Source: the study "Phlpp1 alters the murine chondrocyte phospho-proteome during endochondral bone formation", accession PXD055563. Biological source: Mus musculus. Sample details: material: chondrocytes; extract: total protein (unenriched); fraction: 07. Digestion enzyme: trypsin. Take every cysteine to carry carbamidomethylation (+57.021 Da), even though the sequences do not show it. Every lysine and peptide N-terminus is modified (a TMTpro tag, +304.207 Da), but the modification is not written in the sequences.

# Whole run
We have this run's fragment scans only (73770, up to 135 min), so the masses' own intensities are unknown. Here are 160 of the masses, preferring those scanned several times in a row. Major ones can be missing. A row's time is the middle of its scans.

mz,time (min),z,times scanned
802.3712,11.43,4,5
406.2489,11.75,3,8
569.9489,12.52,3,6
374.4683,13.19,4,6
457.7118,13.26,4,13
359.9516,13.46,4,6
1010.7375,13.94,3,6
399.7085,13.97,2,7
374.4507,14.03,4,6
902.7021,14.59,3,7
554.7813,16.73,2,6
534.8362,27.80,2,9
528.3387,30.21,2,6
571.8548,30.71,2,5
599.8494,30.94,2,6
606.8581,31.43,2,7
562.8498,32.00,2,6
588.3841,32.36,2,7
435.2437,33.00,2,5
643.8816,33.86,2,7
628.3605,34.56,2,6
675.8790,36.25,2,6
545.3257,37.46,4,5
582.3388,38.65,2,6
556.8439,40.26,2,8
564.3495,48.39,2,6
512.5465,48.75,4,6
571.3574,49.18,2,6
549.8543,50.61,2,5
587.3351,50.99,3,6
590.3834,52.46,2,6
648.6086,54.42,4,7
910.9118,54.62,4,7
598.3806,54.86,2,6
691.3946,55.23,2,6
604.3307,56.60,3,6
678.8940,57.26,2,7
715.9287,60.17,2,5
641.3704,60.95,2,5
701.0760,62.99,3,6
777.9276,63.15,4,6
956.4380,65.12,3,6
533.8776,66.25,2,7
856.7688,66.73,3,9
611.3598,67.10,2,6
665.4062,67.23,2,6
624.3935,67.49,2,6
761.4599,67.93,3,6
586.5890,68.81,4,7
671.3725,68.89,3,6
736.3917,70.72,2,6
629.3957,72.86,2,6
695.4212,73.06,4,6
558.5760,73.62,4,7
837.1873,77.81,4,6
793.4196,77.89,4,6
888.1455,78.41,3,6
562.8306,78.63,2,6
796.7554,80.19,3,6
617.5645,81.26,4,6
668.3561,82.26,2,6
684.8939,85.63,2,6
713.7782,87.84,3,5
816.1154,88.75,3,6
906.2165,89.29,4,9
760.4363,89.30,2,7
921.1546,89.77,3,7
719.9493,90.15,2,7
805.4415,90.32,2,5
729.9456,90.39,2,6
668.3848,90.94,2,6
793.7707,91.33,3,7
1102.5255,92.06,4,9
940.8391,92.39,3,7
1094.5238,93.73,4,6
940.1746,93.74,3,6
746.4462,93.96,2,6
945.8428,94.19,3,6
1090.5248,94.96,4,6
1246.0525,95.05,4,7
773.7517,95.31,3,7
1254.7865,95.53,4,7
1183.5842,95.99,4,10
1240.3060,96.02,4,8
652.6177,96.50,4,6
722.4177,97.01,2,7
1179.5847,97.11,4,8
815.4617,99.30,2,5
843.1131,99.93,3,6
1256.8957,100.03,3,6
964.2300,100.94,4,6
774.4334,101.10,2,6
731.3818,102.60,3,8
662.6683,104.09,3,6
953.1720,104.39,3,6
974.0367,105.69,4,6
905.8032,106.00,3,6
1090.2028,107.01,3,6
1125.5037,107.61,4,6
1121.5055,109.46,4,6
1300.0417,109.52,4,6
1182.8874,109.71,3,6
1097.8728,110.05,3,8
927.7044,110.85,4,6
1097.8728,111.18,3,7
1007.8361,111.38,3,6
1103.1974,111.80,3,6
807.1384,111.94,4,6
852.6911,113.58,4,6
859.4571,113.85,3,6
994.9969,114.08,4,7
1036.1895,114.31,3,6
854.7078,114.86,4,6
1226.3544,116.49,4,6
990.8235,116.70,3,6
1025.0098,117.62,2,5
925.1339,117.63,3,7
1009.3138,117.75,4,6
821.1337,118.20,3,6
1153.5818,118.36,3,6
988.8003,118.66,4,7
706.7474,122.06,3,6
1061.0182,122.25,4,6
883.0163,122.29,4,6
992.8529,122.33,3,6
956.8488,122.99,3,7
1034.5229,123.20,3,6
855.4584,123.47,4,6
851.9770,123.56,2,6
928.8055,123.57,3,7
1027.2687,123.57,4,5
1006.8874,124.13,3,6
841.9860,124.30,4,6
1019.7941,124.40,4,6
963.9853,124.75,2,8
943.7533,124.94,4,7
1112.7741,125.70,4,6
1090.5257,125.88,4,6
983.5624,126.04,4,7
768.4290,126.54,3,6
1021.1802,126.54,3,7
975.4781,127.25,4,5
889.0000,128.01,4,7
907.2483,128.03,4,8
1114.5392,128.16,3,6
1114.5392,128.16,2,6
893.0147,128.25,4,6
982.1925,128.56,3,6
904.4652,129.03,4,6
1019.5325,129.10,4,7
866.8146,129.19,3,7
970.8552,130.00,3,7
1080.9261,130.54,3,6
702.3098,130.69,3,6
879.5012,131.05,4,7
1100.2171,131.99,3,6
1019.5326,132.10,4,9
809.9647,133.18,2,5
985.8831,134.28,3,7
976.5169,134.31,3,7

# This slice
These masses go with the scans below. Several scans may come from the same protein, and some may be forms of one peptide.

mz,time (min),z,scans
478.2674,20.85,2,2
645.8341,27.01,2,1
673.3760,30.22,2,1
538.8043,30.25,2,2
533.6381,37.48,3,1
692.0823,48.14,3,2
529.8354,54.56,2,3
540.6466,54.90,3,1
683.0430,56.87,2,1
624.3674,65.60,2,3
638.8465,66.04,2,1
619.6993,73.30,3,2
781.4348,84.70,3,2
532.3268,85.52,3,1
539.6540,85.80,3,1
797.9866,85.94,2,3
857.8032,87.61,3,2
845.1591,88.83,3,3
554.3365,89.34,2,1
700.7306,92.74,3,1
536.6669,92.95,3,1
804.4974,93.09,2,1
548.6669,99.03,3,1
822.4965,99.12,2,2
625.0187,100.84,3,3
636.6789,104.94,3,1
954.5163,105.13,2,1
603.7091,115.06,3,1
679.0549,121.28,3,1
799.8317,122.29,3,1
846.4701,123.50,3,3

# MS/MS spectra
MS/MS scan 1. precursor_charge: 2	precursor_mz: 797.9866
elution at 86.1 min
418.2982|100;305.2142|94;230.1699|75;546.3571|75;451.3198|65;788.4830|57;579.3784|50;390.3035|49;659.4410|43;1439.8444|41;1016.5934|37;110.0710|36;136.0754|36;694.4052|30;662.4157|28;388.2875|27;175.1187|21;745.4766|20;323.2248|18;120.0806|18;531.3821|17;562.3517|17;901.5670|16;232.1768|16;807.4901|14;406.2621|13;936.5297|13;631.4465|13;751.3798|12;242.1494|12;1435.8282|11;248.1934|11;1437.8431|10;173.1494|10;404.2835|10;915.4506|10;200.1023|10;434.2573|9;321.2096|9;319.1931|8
Labelled peaks: y1 at 451.32; y2 at 579.38; y3 at 694.41; y4 at 807.49; y5 at 936.53; b1 at 418.30; b2 at 546.36; b3 at 659.44; b4 at 788.48; b5 at 901.57; b6 at 1016.59; y2-17 at 562.35; a1 at 390.30; a3 at 631.45; QL internal at 242.15; intact tag at 305.21
Peptide candidates:
1. LQLEIDQK (almost certain)

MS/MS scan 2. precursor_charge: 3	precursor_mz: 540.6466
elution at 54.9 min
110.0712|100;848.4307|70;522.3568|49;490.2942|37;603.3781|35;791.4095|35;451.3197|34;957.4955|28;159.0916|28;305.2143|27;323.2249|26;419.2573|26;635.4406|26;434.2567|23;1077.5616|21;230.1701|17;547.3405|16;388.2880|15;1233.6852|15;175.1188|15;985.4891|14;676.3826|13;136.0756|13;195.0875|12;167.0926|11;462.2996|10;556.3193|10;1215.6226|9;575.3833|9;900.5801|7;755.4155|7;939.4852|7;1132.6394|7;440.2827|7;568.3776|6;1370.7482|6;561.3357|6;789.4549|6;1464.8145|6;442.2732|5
Labelled peaks: y1 at 451.32; y2 at 522.36; y3 at 635.44; b1 at 434.26; b2 at 547.34; b3 at 676.38; b4 at 791.41; b5 at 848.43; b6 at 985.49; a6 at 957.50; GH-28 internal at 167.09; GH internal at 195.09; immonium H at 110.07; intact tag at 305.21
Peptide candidates:
1. ELEDGHLAK (almost certain)

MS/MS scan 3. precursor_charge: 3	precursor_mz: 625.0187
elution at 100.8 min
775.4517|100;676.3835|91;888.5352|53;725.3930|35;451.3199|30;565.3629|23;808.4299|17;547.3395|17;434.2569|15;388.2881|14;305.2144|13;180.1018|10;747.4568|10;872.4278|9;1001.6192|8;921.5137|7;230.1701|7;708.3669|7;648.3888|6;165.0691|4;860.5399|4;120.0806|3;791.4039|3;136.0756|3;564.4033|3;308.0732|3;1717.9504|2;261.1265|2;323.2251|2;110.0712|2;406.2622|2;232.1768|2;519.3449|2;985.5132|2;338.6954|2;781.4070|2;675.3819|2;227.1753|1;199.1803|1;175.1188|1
Labelled peaks: y1 at 451.32; y2 at 565.36; y3 at 725.39; y4 at 872.43; y5 at 985.51; b1 at 434.26; b2 at 547.34; b3 at 676.38; b4 at 775.45; b5 at 888.54; b6 at 1001.62; y3-17 at 708.37; y4-64 at 808.43; y5-64 at 921.51; a1 at 406.26; a2 at 519.34; a3 at 648.39; a4 at 747.46; a5 at 860.54; LL-28 internal at 199.18; LL internal at 227.18; LM[+15.9949] internal at 261.13; M[+15.9949]C internal at 308.07; intact tag at 305.21
Peptide candidates:
1. ELEVLLM[+15.9949]CNK (almost certain)

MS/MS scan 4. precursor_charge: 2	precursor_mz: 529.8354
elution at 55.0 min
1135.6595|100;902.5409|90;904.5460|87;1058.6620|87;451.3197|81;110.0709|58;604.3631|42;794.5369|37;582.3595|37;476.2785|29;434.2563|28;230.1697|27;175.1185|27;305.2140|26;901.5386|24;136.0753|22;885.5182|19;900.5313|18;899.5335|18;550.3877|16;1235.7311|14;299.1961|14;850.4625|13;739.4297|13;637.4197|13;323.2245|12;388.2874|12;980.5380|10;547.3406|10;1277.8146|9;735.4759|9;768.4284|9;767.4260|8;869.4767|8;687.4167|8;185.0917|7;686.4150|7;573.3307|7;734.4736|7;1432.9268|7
Labelled peaks: y1 at 175.12; b2 at 476.28; b3 at 573.33; b4 at 686.42; prec at 1058.66; intact tag at 305.21
Peptide candidates:
1. GNPLVVR (highly likely)

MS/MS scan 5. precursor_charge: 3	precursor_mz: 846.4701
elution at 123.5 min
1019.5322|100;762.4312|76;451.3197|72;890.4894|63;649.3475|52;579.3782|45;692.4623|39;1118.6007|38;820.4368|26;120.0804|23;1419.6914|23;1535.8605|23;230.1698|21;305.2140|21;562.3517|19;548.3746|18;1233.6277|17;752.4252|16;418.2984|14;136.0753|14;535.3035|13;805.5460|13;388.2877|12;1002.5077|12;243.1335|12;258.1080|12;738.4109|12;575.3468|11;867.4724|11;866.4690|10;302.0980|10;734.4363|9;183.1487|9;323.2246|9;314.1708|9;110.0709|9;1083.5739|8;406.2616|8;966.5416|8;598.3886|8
Labelled peaks: y1 at 451.32; y2 at 579.38; y3 at 692.46; y4 at 805.55; b1 at 406.26; b2 at 535.30; b3 at 649.35; b4 at 762.43; b5 at 890.49; b6 at 1019.53; b7 at 1118.60; b8 at 1233.63; b10 at 1419.69; y2-17 at 562.35; b6-17 at 1002.51; a4 at 734.44; EI internal at 243.13; QE internal at 258.11; DGE internal at 302.10; IEA internal at 314.17; intact tag at 305.21
Peptide candidates:
1. TENLQEVDGEIEALLQK (almost certain)

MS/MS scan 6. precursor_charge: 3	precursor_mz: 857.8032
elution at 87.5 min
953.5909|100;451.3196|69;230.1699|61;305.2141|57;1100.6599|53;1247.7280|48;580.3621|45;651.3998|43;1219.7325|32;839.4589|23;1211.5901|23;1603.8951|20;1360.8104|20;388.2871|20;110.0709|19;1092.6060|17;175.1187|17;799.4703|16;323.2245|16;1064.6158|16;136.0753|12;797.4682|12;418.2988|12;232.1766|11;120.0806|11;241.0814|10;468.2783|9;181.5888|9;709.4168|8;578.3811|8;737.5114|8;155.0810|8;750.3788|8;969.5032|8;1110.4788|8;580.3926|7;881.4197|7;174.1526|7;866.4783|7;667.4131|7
Labelled peaks: y1 at 451.32; y2 at 580.36; y3 at 651.40; y5 at 839.46; y9 at 1211.59; b1 at 737.51; b3 at 953.59; b4 at 1100.66; b5 at 1247.73; b6 at 1360.81; b7^2+ at 709.42; b9 at 1603.90; a5 at 1219.73; immonium F at 120.08; intact tag at 305.21
Peptide candidates:
1. KTDFFIGGEEGMAEK (almost certain)

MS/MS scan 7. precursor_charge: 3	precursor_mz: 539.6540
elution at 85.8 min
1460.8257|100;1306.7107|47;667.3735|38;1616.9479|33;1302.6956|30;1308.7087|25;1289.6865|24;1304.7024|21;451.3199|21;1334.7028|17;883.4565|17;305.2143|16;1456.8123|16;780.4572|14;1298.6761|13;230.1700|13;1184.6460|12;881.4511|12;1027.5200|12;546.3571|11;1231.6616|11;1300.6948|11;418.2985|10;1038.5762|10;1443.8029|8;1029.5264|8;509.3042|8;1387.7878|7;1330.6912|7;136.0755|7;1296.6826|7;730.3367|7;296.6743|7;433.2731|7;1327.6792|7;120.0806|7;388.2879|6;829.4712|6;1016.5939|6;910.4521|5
Labelled peaks: y1 at 451.32; y4 at 829.47; b1 at 418.30; b2 at 546.36; b6 at 1038.58; prec at 1616.95; intact tag at 305.21
Peptide candidates:
1. LQLEIDQK, carrying a sodium ion in place of a proton (+21.982 Da) at an undetermined site (about even)

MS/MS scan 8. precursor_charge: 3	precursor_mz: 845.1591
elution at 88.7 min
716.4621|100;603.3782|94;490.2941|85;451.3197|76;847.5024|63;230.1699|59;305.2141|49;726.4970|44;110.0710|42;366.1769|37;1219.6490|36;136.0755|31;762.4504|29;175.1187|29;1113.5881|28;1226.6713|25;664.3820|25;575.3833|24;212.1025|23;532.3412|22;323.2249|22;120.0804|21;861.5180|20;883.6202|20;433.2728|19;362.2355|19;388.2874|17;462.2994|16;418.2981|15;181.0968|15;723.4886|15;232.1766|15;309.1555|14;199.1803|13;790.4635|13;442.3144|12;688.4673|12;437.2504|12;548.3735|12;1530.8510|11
Labelled peaks: y1 at 451.32; y2 at 883.62; y2^2+ at 442.31; b1 at 362.24; b2 at 490.29; b3 at 603.38; b4 at 716.46; b5 at 847.50; a2 at 462.30; a3 at 575.38; a4 at 688.47; PN internal at 212.10; immonium Y at 136.08; intact tag at 305.21
Peptide candidates:
1. GQILMPNIGYGSN[+0.9840]KK (more likely than not)
2. GQILMPN[+0.9840]IGYGSNKK (less likely)

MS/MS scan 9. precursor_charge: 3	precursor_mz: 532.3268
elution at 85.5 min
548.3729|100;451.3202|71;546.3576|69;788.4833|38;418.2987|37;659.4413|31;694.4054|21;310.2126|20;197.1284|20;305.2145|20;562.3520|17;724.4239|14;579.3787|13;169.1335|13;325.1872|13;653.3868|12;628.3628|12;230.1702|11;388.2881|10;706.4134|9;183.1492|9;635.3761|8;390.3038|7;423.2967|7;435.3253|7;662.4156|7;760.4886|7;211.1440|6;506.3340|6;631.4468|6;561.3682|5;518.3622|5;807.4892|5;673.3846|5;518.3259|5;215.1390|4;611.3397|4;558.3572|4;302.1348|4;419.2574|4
Same neutral mass as scan 1, in a different charge state. The peaks in common include scan 1's b1, b2, b3, b4, y1, y2, y3 and y4.
Labelled peaks: y1 at 451.32; y2 at 579.38; y3 at 694.41; y4 at 807.49; b1 at 418.30; b2 at 546.36; b3 at 659.44; b4 at 788.48; y2-18 at 561.37; y2-17 at 562.35; a1 at 390.30; a2 at 518.36; a3 at 631.45; a4 at 760.49; intact tag at 305.21
Peptide candidates:
1. LQLEIDQK (almost certain)

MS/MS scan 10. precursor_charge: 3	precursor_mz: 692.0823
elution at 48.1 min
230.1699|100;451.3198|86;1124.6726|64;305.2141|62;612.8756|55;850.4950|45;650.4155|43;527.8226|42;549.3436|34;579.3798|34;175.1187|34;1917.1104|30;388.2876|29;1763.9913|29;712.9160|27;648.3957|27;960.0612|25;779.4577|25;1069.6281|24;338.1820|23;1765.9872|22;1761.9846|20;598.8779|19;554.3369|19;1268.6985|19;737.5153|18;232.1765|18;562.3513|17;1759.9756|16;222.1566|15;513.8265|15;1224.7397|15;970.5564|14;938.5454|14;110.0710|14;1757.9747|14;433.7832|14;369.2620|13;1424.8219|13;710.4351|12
Labelled peaks: y1 at 451.32; y2 at 579.38; y3 at 650.42; y4 at 779.46; y5 at 850.50; b1 at 737.52; b1^2+ at 369.26; b2^2+ at 433.78; b4^2+ at 527.82; b6 at 1224.74; b6^2+ at 612.88; b7^2+ at 648.40; b8 at 1424.82; b8^2+ at 712.92; y2-17 at 562.35; b5-18^2+ at 554.34; intact tag at 305.21
Peptide candidates:
1. KETSAVAEAQK (almost certain)

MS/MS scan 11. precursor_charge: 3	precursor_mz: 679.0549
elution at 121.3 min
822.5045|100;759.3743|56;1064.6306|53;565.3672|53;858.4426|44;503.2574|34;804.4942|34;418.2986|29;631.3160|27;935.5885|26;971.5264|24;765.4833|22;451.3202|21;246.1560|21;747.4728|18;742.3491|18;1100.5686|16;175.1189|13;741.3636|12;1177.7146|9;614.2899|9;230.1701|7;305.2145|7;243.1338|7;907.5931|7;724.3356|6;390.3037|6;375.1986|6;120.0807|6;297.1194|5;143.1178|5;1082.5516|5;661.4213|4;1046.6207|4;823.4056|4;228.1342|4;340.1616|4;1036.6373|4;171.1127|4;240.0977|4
Labelled peaks: y1 at 175.12; y2 at 246.16; y3 at 375.20; y5 at 503.26; y6 at 631.32; y7 at 759.37; y8 at 858.44; y9 at 971.53; y10 at 1100.57; b1 at 418.30; b2 at 565.37; b4 at 765.48; b5 at 822.50; b6 at 935.59; b7 at 1064.63; b8 at 1177.71; y6-17 at 614.29; y7-18 at 741.36; y7-17 at 742.35; y10-18 at 1082.55; b4-18 at 747.47; b5-18 at 804.49; b7-18 at 1046.62; a1 at 390.30; a6 at 907.59; a7 at 1036.64; GL-28 internal at 143.12; GL internal at 171.11; VQ internal at 228.13; LE internal at 243.13; immonium F at 120.08; intact tag at 305.21
Peptide candidates:
1. LFLSGLELVQQGAEAR (almost certain)

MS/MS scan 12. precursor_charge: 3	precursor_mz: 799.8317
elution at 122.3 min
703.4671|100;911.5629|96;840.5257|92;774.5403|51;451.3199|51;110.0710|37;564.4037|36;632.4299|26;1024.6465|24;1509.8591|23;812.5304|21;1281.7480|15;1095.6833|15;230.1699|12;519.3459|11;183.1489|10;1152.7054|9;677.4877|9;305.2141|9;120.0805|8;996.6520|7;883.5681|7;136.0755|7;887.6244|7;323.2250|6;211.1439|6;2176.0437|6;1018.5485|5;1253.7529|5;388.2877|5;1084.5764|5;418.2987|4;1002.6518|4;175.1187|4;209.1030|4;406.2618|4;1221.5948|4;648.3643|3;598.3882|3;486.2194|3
Labelled peaks: y1 at 451.32; y2 at 564.40; y3 at 677.49; y4 at 774.54; y5 at 887.62; y6 at 1002.65; b1 at 406.26; b2 at 519.35; b3 at 632.43; b4 at 703.47; b5 at 840.53; b6 at 911.56; b7 at 1024.65; b8 at 1095.68; b9 at 1152.71; b10 at 1281.75; b12 at 1509.86; a5 at 812.53; a6 at 883.57; a7 at 996.65; a10 at 1253.75; LP-28 internal at 183.15; AH internal at 209.10; LP internal at 211.14; immonium H at 110.07; intact tag at 305.21
Peptide candidates:
1. TLLAHAIAGELDLPILK isolated at M+1 (almost certain)

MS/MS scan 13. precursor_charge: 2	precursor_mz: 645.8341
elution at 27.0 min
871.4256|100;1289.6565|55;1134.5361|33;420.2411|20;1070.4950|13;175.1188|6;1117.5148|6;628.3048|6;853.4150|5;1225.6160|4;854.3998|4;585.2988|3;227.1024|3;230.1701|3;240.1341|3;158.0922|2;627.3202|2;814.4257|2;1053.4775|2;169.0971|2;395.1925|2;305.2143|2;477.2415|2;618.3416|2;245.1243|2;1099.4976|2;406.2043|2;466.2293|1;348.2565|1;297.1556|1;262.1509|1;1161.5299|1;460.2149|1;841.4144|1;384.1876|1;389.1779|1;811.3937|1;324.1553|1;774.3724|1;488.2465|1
Labelled peaks: y1 at 175.12; y2 at 262.15; y4 at 406.20; y5 at 477.24; y8 at 774.37; y9 at 871.43; b1 at 420.24; b5 at 814.43; y1-17 at 158.09; y2-17 at 245.12; y4-17 at 389.18; y5-17 at 460.21; y7-18 at 627.32; y7-17 at 628.30; y9-18 at 853.42; y9-17 at 854.40; a3 at 618.34; PA internal at 169.10; PE internal at 227.10; PAA internal at 240.13; PAAG internal at 297.16; PEP internal at 324.16; PAAGS internal at 384.19; PEPA internal at 395.19; PEPAA internal at 466.23; intact tag at 305.21
Peptide candidates:
1. DPEPAAGSSR (almost certain)

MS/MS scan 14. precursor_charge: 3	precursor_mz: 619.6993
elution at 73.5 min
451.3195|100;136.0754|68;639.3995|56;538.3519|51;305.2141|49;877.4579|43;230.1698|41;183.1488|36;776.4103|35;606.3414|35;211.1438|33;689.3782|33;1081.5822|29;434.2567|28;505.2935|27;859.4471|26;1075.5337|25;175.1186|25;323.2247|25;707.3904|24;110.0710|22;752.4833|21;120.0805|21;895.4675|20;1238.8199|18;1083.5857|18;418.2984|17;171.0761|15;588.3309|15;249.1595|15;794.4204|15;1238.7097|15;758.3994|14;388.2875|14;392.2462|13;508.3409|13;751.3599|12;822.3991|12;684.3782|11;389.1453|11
Labelled peaks: y1 at 451.32; y2 at 538.35; y3 at 639.40; y4 at 752.48; b1 at 434.26; b2 at 505.29; b3 at 606.34; b4 at 707.39; b5 at 794.42; b6 at 895.47; b3-18 at 588.33; b4-18 at 689.38; b5-18 at 776.41; b6-18 at 877.46; PL-28 internal at 183.15; PL internal at 211.14; intact tag at 305.21
Peptide candidates:
1. EATTSTPLLTSK (almost certain)

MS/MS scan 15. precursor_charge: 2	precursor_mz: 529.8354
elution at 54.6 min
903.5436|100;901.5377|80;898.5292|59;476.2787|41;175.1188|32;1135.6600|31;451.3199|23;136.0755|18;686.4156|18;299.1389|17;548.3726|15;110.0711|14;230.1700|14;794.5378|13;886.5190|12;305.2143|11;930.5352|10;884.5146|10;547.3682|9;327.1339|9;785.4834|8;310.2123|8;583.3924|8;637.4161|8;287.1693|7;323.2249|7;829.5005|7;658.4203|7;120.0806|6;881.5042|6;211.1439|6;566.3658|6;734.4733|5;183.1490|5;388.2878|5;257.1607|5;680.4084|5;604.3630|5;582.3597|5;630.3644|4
The same precursor as scan 4 and at about the same time. Recurring here: scan 4's b2, b4 and y1.
Labelled peaks: y1 at 175.12; y5 at 583.39; b2 at 476.28; b4 at 686.42; b5 at 785.48; y2-17 at 257.16; y5-17 at 566.37; y6-17 at 680.41; a4 at 658.42; intact tag at 305.21
Peptide candidates:
1. GNPLVVR (almost certain)

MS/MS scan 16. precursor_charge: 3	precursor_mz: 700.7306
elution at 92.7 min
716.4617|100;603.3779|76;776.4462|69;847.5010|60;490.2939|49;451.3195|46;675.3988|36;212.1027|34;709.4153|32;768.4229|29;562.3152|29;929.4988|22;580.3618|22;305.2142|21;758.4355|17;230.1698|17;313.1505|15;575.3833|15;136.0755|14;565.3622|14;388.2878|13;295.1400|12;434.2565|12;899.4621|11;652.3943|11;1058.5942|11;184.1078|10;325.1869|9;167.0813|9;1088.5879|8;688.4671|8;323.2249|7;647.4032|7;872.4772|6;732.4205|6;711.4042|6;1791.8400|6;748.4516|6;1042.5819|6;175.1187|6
Labelled peaks: y1 at 451.32; y2 at 565.36; y3 at 652.39; y4 at 709.42; y5 at 872.48; y6 at 929.50; y7 at 1042.58; b2 at 490.29; b3 at 603.38; b4 at 716.46; b5 at 847.50; b7 at 1058.59; a3 at 575.38; a4 at 688.47; PN-28 internal at 184.11; PN internal at 212.10; PNI internal at 325.19; immonium Y at 136.08; intact tag at 305.21
Peptide candidates:
1. GQILMPNIGYGSNK (almost certain)
Probably mixed in: EQLTPSQLMGMEK (3+, m/z 700.72): b2 at 562.32; y2 at 580.36; b3 at 675.40; y3 at 711.40; y4 at 768.42; b4 at 776.45; y5 at 899.46; b7 at 1088.59

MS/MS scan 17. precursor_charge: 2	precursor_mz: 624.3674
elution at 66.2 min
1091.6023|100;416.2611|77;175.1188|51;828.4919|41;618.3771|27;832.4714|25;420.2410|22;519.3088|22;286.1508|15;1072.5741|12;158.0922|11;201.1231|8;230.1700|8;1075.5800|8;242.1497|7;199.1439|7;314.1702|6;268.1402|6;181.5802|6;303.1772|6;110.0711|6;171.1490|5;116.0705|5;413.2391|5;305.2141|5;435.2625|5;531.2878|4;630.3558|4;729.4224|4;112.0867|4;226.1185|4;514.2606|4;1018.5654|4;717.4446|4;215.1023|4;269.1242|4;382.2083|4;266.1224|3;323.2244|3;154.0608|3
Labelled peaks: y1 at 175.12; y2 at 303.18; y3 at 416.26; y4 at 531.29; y5 at 630.36; y6 at 729.42; y7 at 828.49; b1 at 420.24; b2 at 519.31; b3 at 618.38; b4 at 717.44; b5 at 832.47; y1-17 at 158.09; y2-17 at 286.15; y4-17 at 514.26; VV-28 internal at 171.15; VV internal at 199.14; VD internal at 215.10; IQ internal at 242.15; VVD internal at 314.17; VVVD internal at 413.24; immonium R-17 at 112.09; intact tag at 305.21
Peptide candidates:
1. DVVVDIQR (almost certain)

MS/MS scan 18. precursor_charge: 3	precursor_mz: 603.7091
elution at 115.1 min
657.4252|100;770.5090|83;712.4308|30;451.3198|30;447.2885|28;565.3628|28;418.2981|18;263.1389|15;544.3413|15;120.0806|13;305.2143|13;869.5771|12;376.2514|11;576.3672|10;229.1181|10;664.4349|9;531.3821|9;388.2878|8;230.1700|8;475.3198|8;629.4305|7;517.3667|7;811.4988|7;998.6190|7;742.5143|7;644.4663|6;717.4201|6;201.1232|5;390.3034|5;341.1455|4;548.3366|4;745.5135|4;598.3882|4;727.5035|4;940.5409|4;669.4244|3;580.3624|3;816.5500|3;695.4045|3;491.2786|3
Labelled peaks: y1 at 451.32; y2 at 565.36; y3 at 712.43; y4 at 811.50; y5 at 940.54; b1 at 376.25; b2 at 447.29; b3 at 544.34; b4 at 657.43; b5 at 770.51; b6 at 869.58; b7 at 998.62; y2-17 at 548.34; y3-17 at 695.40; a4 at 629.43; a5 at 742.51; VE-28 internal at 201.12; VE internal at 229.12; immonium F at 120.08; intact tag at 305.21
Peptide candidates:
1. AAPLIVEVFNK (almost certain)

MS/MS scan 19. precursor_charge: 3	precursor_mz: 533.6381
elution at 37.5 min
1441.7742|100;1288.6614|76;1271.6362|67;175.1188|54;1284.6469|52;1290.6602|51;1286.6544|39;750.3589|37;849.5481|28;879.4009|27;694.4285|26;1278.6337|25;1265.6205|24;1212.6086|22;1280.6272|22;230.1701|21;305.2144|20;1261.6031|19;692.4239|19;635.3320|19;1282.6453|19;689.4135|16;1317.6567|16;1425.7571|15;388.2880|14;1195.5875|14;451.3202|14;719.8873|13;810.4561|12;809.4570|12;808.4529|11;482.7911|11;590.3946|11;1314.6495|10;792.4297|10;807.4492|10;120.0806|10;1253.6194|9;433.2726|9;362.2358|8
Labelled peaks: y1 at 175.12; y4 at 849.55; y5^2+ at 482.79; b1 at 362.24; b2 at 433.27; b4 at 635.33; b5 at 750.36; b6 at 879.40; y2-17 at 590.39; intact tag at 305.21
Peptide candidates:
1. GASDDEIKR (almost certain)

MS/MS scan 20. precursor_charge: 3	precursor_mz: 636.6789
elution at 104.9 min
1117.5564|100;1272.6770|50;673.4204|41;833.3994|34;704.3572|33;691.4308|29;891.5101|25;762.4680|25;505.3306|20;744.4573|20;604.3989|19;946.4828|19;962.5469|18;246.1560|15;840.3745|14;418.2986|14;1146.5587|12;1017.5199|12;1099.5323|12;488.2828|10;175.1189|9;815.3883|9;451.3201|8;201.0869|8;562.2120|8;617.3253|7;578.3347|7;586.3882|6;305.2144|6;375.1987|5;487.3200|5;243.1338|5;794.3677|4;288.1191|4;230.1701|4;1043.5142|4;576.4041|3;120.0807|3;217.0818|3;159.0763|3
Labelled peaks: y1 at 175.12; y2 at 246.16; y3 at 375.20; y4 at 488.28; y5 at 617.33; y6 at 704.36; y7 at 833.40; y8 at 946.48; y9 at 1017.52; y10 at 1146.56; b1 at 418.30; b2 at 505.33; b3 at 604.40; b4 at 691.43; b5 at 762.47; b6 at 891.51; b7 at 962.55; y7-18 at 815.39; b2-18 at 487.32; b3-18 at 586.39; b4-18 at 673.42; b5-18 at 744.46; a3 at 576.40; SA internal at 159.08; AE internal at 201.09; ES internal at 217.08; LE internal at 243.13; SAE internal at 288.12; intact tag at 305.21
Peptide candidates:
1. LSVSAEALESELEAR (almost certain)

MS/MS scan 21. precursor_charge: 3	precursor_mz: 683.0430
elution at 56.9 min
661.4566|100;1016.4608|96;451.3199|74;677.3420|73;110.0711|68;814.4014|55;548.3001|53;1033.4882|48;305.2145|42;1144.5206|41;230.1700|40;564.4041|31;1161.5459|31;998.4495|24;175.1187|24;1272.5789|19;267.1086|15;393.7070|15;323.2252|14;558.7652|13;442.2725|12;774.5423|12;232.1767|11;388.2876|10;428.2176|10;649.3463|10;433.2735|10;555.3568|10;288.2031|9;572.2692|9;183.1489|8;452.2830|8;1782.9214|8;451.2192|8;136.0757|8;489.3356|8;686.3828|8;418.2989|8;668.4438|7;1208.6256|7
Labelled peaks: y1 at 451.32; y2 at 564.40; y3 at 661.46; y4 at 774.54; b1 at 433.27; b2 at 548.30; b3 at 677.34; b4 at 814.40; b5^2+ at 451.22; b6 at 1016.46; b7 at 1144.52; b8 at 1272.58; b6-18 at 998.45; a3 at 649.35; EH internal at 267.11; immonium H at 110.07; intact tag at 305.21
Peptide candidates:
1. QDEHSDQQLPLK isolated at M+1 (almost certain)

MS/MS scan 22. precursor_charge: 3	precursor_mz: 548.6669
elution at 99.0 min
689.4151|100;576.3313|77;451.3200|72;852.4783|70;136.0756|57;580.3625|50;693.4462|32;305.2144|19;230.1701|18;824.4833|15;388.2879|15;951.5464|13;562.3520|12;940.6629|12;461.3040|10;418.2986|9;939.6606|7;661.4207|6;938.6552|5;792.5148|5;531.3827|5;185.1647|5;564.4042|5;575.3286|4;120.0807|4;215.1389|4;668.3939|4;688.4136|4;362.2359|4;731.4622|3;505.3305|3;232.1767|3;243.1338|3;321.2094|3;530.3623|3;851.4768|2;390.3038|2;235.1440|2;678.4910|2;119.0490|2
Labelled peaks: y1 at 451.32; y2 at 580.36; y3 at 693.45; y4 at 792.51; b1 at 362.24; b2 at 461.30; b3 at 576.33; b4 at 689.42; b5 at 852.48; b6 at 951.55; y2-18 at 562.35; a4 at 661.42; a5 at 824.48; LE-28 internal at 215.14; LE internal at 243.13; immonium Y at 136.08; intact tag at 305.21
Peptide candidates:
1. GVDLYVLEK (almost certain)

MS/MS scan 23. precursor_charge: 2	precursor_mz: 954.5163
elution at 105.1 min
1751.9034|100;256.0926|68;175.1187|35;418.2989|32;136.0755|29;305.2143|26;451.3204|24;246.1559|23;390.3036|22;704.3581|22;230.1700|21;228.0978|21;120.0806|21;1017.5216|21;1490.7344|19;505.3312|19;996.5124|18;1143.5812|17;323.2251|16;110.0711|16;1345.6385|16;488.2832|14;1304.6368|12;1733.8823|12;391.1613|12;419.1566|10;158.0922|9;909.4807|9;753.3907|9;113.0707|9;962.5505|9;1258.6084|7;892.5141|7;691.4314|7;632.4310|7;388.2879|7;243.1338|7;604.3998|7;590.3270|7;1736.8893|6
Same neutral mass as scan 20, in a different charge state and at about the same time. Shared peaks include that scan's b3, b4, b7, y1, y2, y4, y6 and y9.
Labelled peaks: y1 at 175.12; y2 at 246.16; y4 at 488.28; y6 at 704.36; y9 at 1017.52; y12 at 1304.64; y14 at 1490.73; b1 at 418.30; b2 at 505.33; b3 at 604.40; b4 at 691.43; b7 at 962.55; y1-17 at 158.09; a1 at 390.30; intact tag at 305.21
Peptide candidates:
1. LSVSAEALESELEAR (almost certain)

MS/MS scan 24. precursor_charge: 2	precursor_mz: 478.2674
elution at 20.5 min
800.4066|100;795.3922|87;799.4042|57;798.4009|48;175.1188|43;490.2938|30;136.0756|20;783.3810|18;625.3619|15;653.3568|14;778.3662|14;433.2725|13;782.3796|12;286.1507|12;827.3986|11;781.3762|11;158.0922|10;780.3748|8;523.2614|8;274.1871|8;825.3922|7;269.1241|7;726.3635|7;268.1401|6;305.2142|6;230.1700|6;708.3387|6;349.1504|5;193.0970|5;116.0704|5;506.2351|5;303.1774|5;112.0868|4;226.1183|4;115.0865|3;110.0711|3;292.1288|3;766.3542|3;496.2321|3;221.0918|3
Labelled peaks: -
Peptide candidates: not identified

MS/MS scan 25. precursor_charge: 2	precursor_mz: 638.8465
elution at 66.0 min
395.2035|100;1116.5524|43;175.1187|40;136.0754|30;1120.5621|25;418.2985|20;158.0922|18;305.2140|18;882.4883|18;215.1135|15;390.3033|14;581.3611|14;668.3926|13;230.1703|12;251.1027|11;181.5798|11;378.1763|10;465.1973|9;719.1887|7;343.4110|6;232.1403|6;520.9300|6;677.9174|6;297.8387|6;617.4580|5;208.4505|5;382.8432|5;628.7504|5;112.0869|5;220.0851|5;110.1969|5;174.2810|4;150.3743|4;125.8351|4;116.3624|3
Labelled peaks: y1 at 175.12; y2 at 232.14; y3 at 395.20; b1 at 418.30; b2 at 581.36; b3 at 668.39; b5 at 882.49; y1-17 at 158.09; y2-17 at 215.11; y3-17 at 378.18; a1 at 390.30; YS internal at 251.10; YSVD internal at 465.20; immonium R-17 at 112.09; immonium Y at 136.08; intact tag at 305.21
Peptide candidates:
1. LYSVDYGR (almost certain)

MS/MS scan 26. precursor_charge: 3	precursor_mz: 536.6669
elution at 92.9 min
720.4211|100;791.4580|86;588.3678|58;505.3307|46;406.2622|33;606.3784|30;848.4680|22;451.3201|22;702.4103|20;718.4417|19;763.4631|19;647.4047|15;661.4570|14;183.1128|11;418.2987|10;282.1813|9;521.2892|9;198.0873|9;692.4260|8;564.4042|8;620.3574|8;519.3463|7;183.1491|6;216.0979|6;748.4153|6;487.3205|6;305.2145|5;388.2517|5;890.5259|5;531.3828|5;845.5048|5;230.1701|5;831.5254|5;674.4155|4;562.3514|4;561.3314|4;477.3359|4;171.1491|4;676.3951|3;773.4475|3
Labelled peaks: y1 at 451.32; y2 at 564.40; y3 at 661.46; b1 at 418.30; b2 at 531.38; b5 at 848.47; intact tag at 305.21
Peptide candidates:
1. ILSDDVPIK (highly likely)

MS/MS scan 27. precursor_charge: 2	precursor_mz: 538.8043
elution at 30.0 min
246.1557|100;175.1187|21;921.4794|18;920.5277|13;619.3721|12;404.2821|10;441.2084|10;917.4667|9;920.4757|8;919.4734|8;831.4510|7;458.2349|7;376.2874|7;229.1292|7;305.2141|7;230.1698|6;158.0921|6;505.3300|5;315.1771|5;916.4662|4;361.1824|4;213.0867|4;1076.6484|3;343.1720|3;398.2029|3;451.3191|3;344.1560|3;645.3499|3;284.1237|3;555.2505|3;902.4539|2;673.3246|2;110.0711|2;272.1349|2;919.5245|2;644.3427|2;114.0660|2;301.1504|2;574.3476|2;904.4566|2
Labelled peaks: y1 at 175.12; y2 at 246.16; y3 at 361.18; y4 at 458.23; y6 at 673.32; b1 at 404.28; b2 at 505.33; b3 at 619.37; b5 at 831.45; y1-17 at 158.09; y2-17 at 229.13; y3-18 at 343.17; y3-17 at 344.16; y4-17 at 441.21; y5-17 at 555.25; a1 at 376.29; PN[+0.9840] internal at 213.09; PN[+0.9840]A internal at 284.12; intact tag at 305.21
Peptide candidates:
1. VTNPN[+0.9840]AR (almost certain)

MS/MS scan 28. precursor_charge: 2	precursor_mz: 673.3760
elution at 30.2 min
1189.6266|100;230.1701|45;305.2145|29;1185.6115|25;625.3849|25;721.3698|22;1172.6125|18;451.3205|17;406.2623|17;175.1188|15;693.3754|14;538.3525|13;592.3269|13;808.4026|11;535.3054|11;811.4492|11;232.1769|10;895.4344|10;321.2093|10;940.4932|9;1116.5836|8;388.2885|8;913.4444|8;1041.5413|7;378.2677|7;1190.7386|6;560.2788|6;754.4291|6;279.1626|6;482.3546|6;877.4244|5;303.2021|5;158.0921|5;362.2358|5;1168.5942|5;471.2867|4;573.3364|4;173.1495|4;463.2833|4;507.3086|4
Labelled peaks: y1 at 451.32; y2 at 538.35; y3 at 625.38; y4 at 754.43; b2 at 463.28; b3 at 592.33; b4 at 721.37; b5 at 808.40; b6 at 895.43; b6-18 at 877.42; a4 at 693.38; intact tag at 305.21
Peptide candidates:
1. SAEESSK (almost certain)

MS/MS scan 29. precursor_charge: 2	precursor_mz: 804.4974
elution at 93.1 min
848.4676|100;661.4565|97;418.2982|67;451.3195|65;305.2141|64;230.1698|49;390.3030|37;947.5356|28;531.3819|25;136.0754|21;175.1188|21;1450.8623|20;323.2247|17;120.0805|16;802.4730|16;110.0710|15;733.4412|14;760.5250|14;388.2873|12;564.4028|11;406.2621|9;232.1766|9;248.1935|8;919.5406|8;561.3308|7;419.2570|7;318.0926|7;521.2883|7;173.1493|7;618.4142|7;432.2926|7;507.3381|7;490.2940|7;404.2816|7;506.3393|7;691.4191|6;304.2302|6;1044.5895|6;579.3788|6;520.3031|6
Same neutral mass as scan 26, at another charge and at about the same time. Shared peaks include scan 26's b1, b2, b5, y1, y2 and y3.
Labelled peaks: y1 at 451.32; y2 at 564.40; y3 at 661.46; y4 at 760.53; b1 at 418.30; b2 at 531.38; b3 at 618.41; b4 at 733.44; b5 at 848.47; b6 at 947.54; b7 at 1044.59; a1 at 390.30; a6 at 919.54; SDD internal at 318.09; intact tag at 305.21
Peptide candidates:
1. ILSDDVPIK (almost certain)

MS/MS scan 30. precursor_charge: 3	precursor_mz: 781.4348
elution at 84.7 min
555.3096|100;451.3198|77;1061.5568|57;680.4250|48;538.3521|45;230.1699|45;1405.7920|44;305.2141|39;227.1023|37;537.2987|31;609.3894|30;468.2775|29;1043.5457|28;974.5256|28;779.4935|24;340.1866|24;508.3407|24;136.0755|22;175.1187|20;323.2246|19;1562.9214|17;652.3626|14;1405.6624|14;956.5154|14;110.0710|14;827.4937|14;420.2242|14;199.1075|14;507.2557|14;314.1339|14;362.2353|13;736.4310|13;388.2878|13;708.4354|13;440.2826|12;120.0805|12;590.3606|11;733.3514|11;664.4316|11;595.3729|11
Labelled peaks: y1 at 451.32; y2 at 538.35; y3 at 609.39; y4 at 680.43; y5 at 779.49; b1 at 468.28; b2 at 555.31; b3 at 652.36; b6 at 974.53; b7 at 1061.56; b2-18 at 537.30; b6-18 at 956.52; b7-18 at 1043.55; a1 at 440.28; PE-28 internal at 199.11; PE internal at 227.10; SPE internal at 314.13; PEL internal at 340.19; PPPQ internal at 420.22; PPPQS internal at 507.26; immonium Y at 136.08; intact tag at 305.21
Peptide candidates:
1. YSPPPQSPELYVAASK (almost certain)

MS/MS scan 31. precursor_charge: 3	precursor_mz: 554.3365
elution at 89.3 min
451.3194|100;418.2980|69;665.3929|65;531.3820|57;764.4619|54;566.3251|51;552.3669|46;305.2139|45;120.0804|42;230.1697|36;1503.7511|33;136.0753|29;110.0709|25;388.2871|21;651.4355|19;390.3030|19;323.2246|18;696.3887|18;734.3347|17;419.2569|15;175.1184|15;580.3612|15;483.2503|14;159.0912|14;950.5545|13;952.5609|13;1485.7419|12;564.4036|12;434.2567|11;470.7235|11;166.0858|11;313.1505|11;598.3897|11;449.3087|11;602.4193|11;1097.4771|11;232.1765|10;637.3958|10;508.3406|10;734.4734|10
Labelled peaks: y1 at 451.32; y2 at 552.37; y3 at 651.44; b1 at 419.26; b2 at 566.33; b3 at 665.39; b4 at 764.46; y4-64 at 734.47; a3 at 637.40; immonium F at 120.08; intact tag at 305.21
Peptide candidates:
1. NFVVVM[+15.9949]VTK (almost certain)

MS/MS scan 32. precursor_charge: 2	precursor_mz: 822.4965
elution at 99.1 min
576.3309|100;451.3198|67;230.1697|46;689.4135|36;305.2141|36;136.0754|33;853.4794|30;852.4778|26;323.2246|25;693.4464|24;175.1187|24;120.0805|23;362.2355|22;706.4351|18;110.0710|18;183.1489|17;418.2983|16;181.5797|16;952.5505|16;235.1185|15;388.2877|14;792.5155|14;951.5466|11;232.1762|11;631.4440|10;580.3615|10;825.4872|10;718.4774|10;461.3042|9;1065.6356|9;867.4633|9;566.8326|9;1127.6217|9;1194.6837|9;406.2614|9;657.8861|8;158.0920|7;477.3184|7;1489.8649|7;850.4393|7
Same neutral mass as scan 22, at another charge and at about the same time. The peaks in common include scan 22's b3, b4, b5, b6, y1, y2, y3 and y4.
Labelled peaks: y1 at 451.32; y2 at 580.36; y3 at 693.45; y4 at 792.52; b1 at 362.24; b2 at 461.30; b3 at 576.33; b4 at 689.41; b5 at 852.48; b6 at 951.55; immonium Y at 136.08; intact tag at 305.21
Peptide candidates:
1. GVDLYVLEK (almost certain)

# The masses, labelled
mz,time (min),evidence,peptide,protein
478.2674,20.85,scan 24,no label,-
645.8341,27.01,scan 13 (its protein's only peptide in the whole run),DPEPAAGSSR,Rab11fip5 (rests on one peptide)
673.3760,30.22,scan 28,SAEESSK,Ahctf1
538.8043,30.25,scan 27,VTNPN[+0.9840]AR,Rpl32
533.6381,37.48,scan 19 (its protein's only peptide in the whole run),GASDDEIKR,Dnajb1 (rests on one peptide)
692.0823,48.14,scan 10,KETSAVAEAQK,Naa35
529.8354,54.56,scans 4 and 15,GNPLVVR,Lrrc58
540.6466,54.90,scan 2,ELEDGHLAK,Nvl
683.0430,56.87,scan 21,QDEHSDQQLPLK isolated at M+1,Ahctf1
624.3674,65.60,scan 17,DVVVDIQR,Nudc
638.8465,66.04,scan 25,LYSVDYGR,Nvl
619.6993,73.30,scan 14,EATTSTPLLTSK,Nvl
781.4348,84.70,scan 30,YSPPPQSPELYVAASK,Naa35
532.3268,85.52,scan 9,LQLEIDQK,Nudc
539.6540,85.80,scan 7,"LQLEIDQK and a sodium ion in place of a proton (+21.982 Da), position not fixed by the fragments (only a guess)","Nudc, if the peptide is right"
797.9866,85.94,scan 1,LQLEIDQK,Nudc
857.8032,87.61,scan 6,KTDFFIGGEEGMAEK,Nudc
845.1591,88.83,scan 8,GQILMPNIGYGSN[+0.9840]KK (site uncertain),Rpl32
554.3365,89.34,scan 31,NFVVVM[+15.9949]VTK,Rad23a (or a close relative)
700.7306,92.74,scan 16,GQILMPNIGYGSNK,Rpl32
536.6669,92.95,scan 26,ILSDDVPIK,Rad23a
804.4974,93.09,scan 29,ILSDDVPIK,Rad23a
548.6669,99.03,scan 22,GVDLYVLEK,Tp53rkb
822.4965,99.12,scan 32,GVDLYVLEK,Tp53rkb
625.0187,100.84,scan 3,ELEVLLM[+15.9949]CNK,Rpl32
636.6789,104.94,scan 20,LSVSAEALESELEAR,Lrrc58
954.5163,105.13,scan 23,LSVSAEALESELEAR,Lrrc58
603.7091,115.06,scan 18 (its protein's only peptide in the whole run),AAPLIVEVFNK,Znf592 (rests on one peptide)
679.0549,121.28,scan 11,LFLSGLELVQQGAEAR,Tp53rkb
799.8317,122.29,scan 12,TLLAHAIAGELDLPILK isolated at M+1,Nvl
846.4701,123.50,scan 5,TENLQEVDGEIEALLQK,Nvl

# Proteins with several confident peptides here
- Scans 1, 6, 9 and 17: 3 peptides of Nuclear migration protein nudC (Nudc, O35685). These scans cover residues 39-53, 115-122 and 198-205 of its 332 residues. Scan 7 may belong here too.
- Scans 2, 5, 12, 14 and 25: 5 peptides of Nuclear valosin-containing protein-like (Nvl, Q9DBY8). These scans cover residues 42-49, 77-85, 144-155, 231-247 and 311-327 of its 855 residues.
- Scans 3, 8, 16 and 27: 4 peptides of Large ribosomal subunit protein eL32 (Rpl32, P62911). These scans cover residues 51-65, 84-93 and 122-128 of its 135 residues.
- Scans 4, 15, 20 and 23: 2 peptides of Leucine-rich repeat-containing protein 58 (Lrrc58, Q3UGP9). These scans cover residues 16-30 and 239-245 of its 366 residues.
- Scans 10 and 30: 2 peptides of N-alpha-acetyltransferase 35, NatC auxiliary subunit (Naa35, Q6PHQ8). These scans cover residues 253-263 and 646-661 of its 725 residues.
- Scans 11, 22 and 32: 2 peptides of EKC/KEOPS complex subunit Tp53rkb (Tp53rkb, Q99PW4). These scans cover residues 22-37 and 188-196 of its 244 residues.
- Scans 21 and 28: 2 peptides of Protein ELYS (Ahctf1, Q8CJF7). These scans cover residues 1907-1918 and 2029-2035 of its 2243 residues.
- Scans 26, 29 and 31: 2 peptides of UV excision repair protein RAD23 homolog A (Rad23a, P54726). These scans cover residues 54-62 and 70-78 of its 363 residues. 1 of the peptides could also come from a close relative.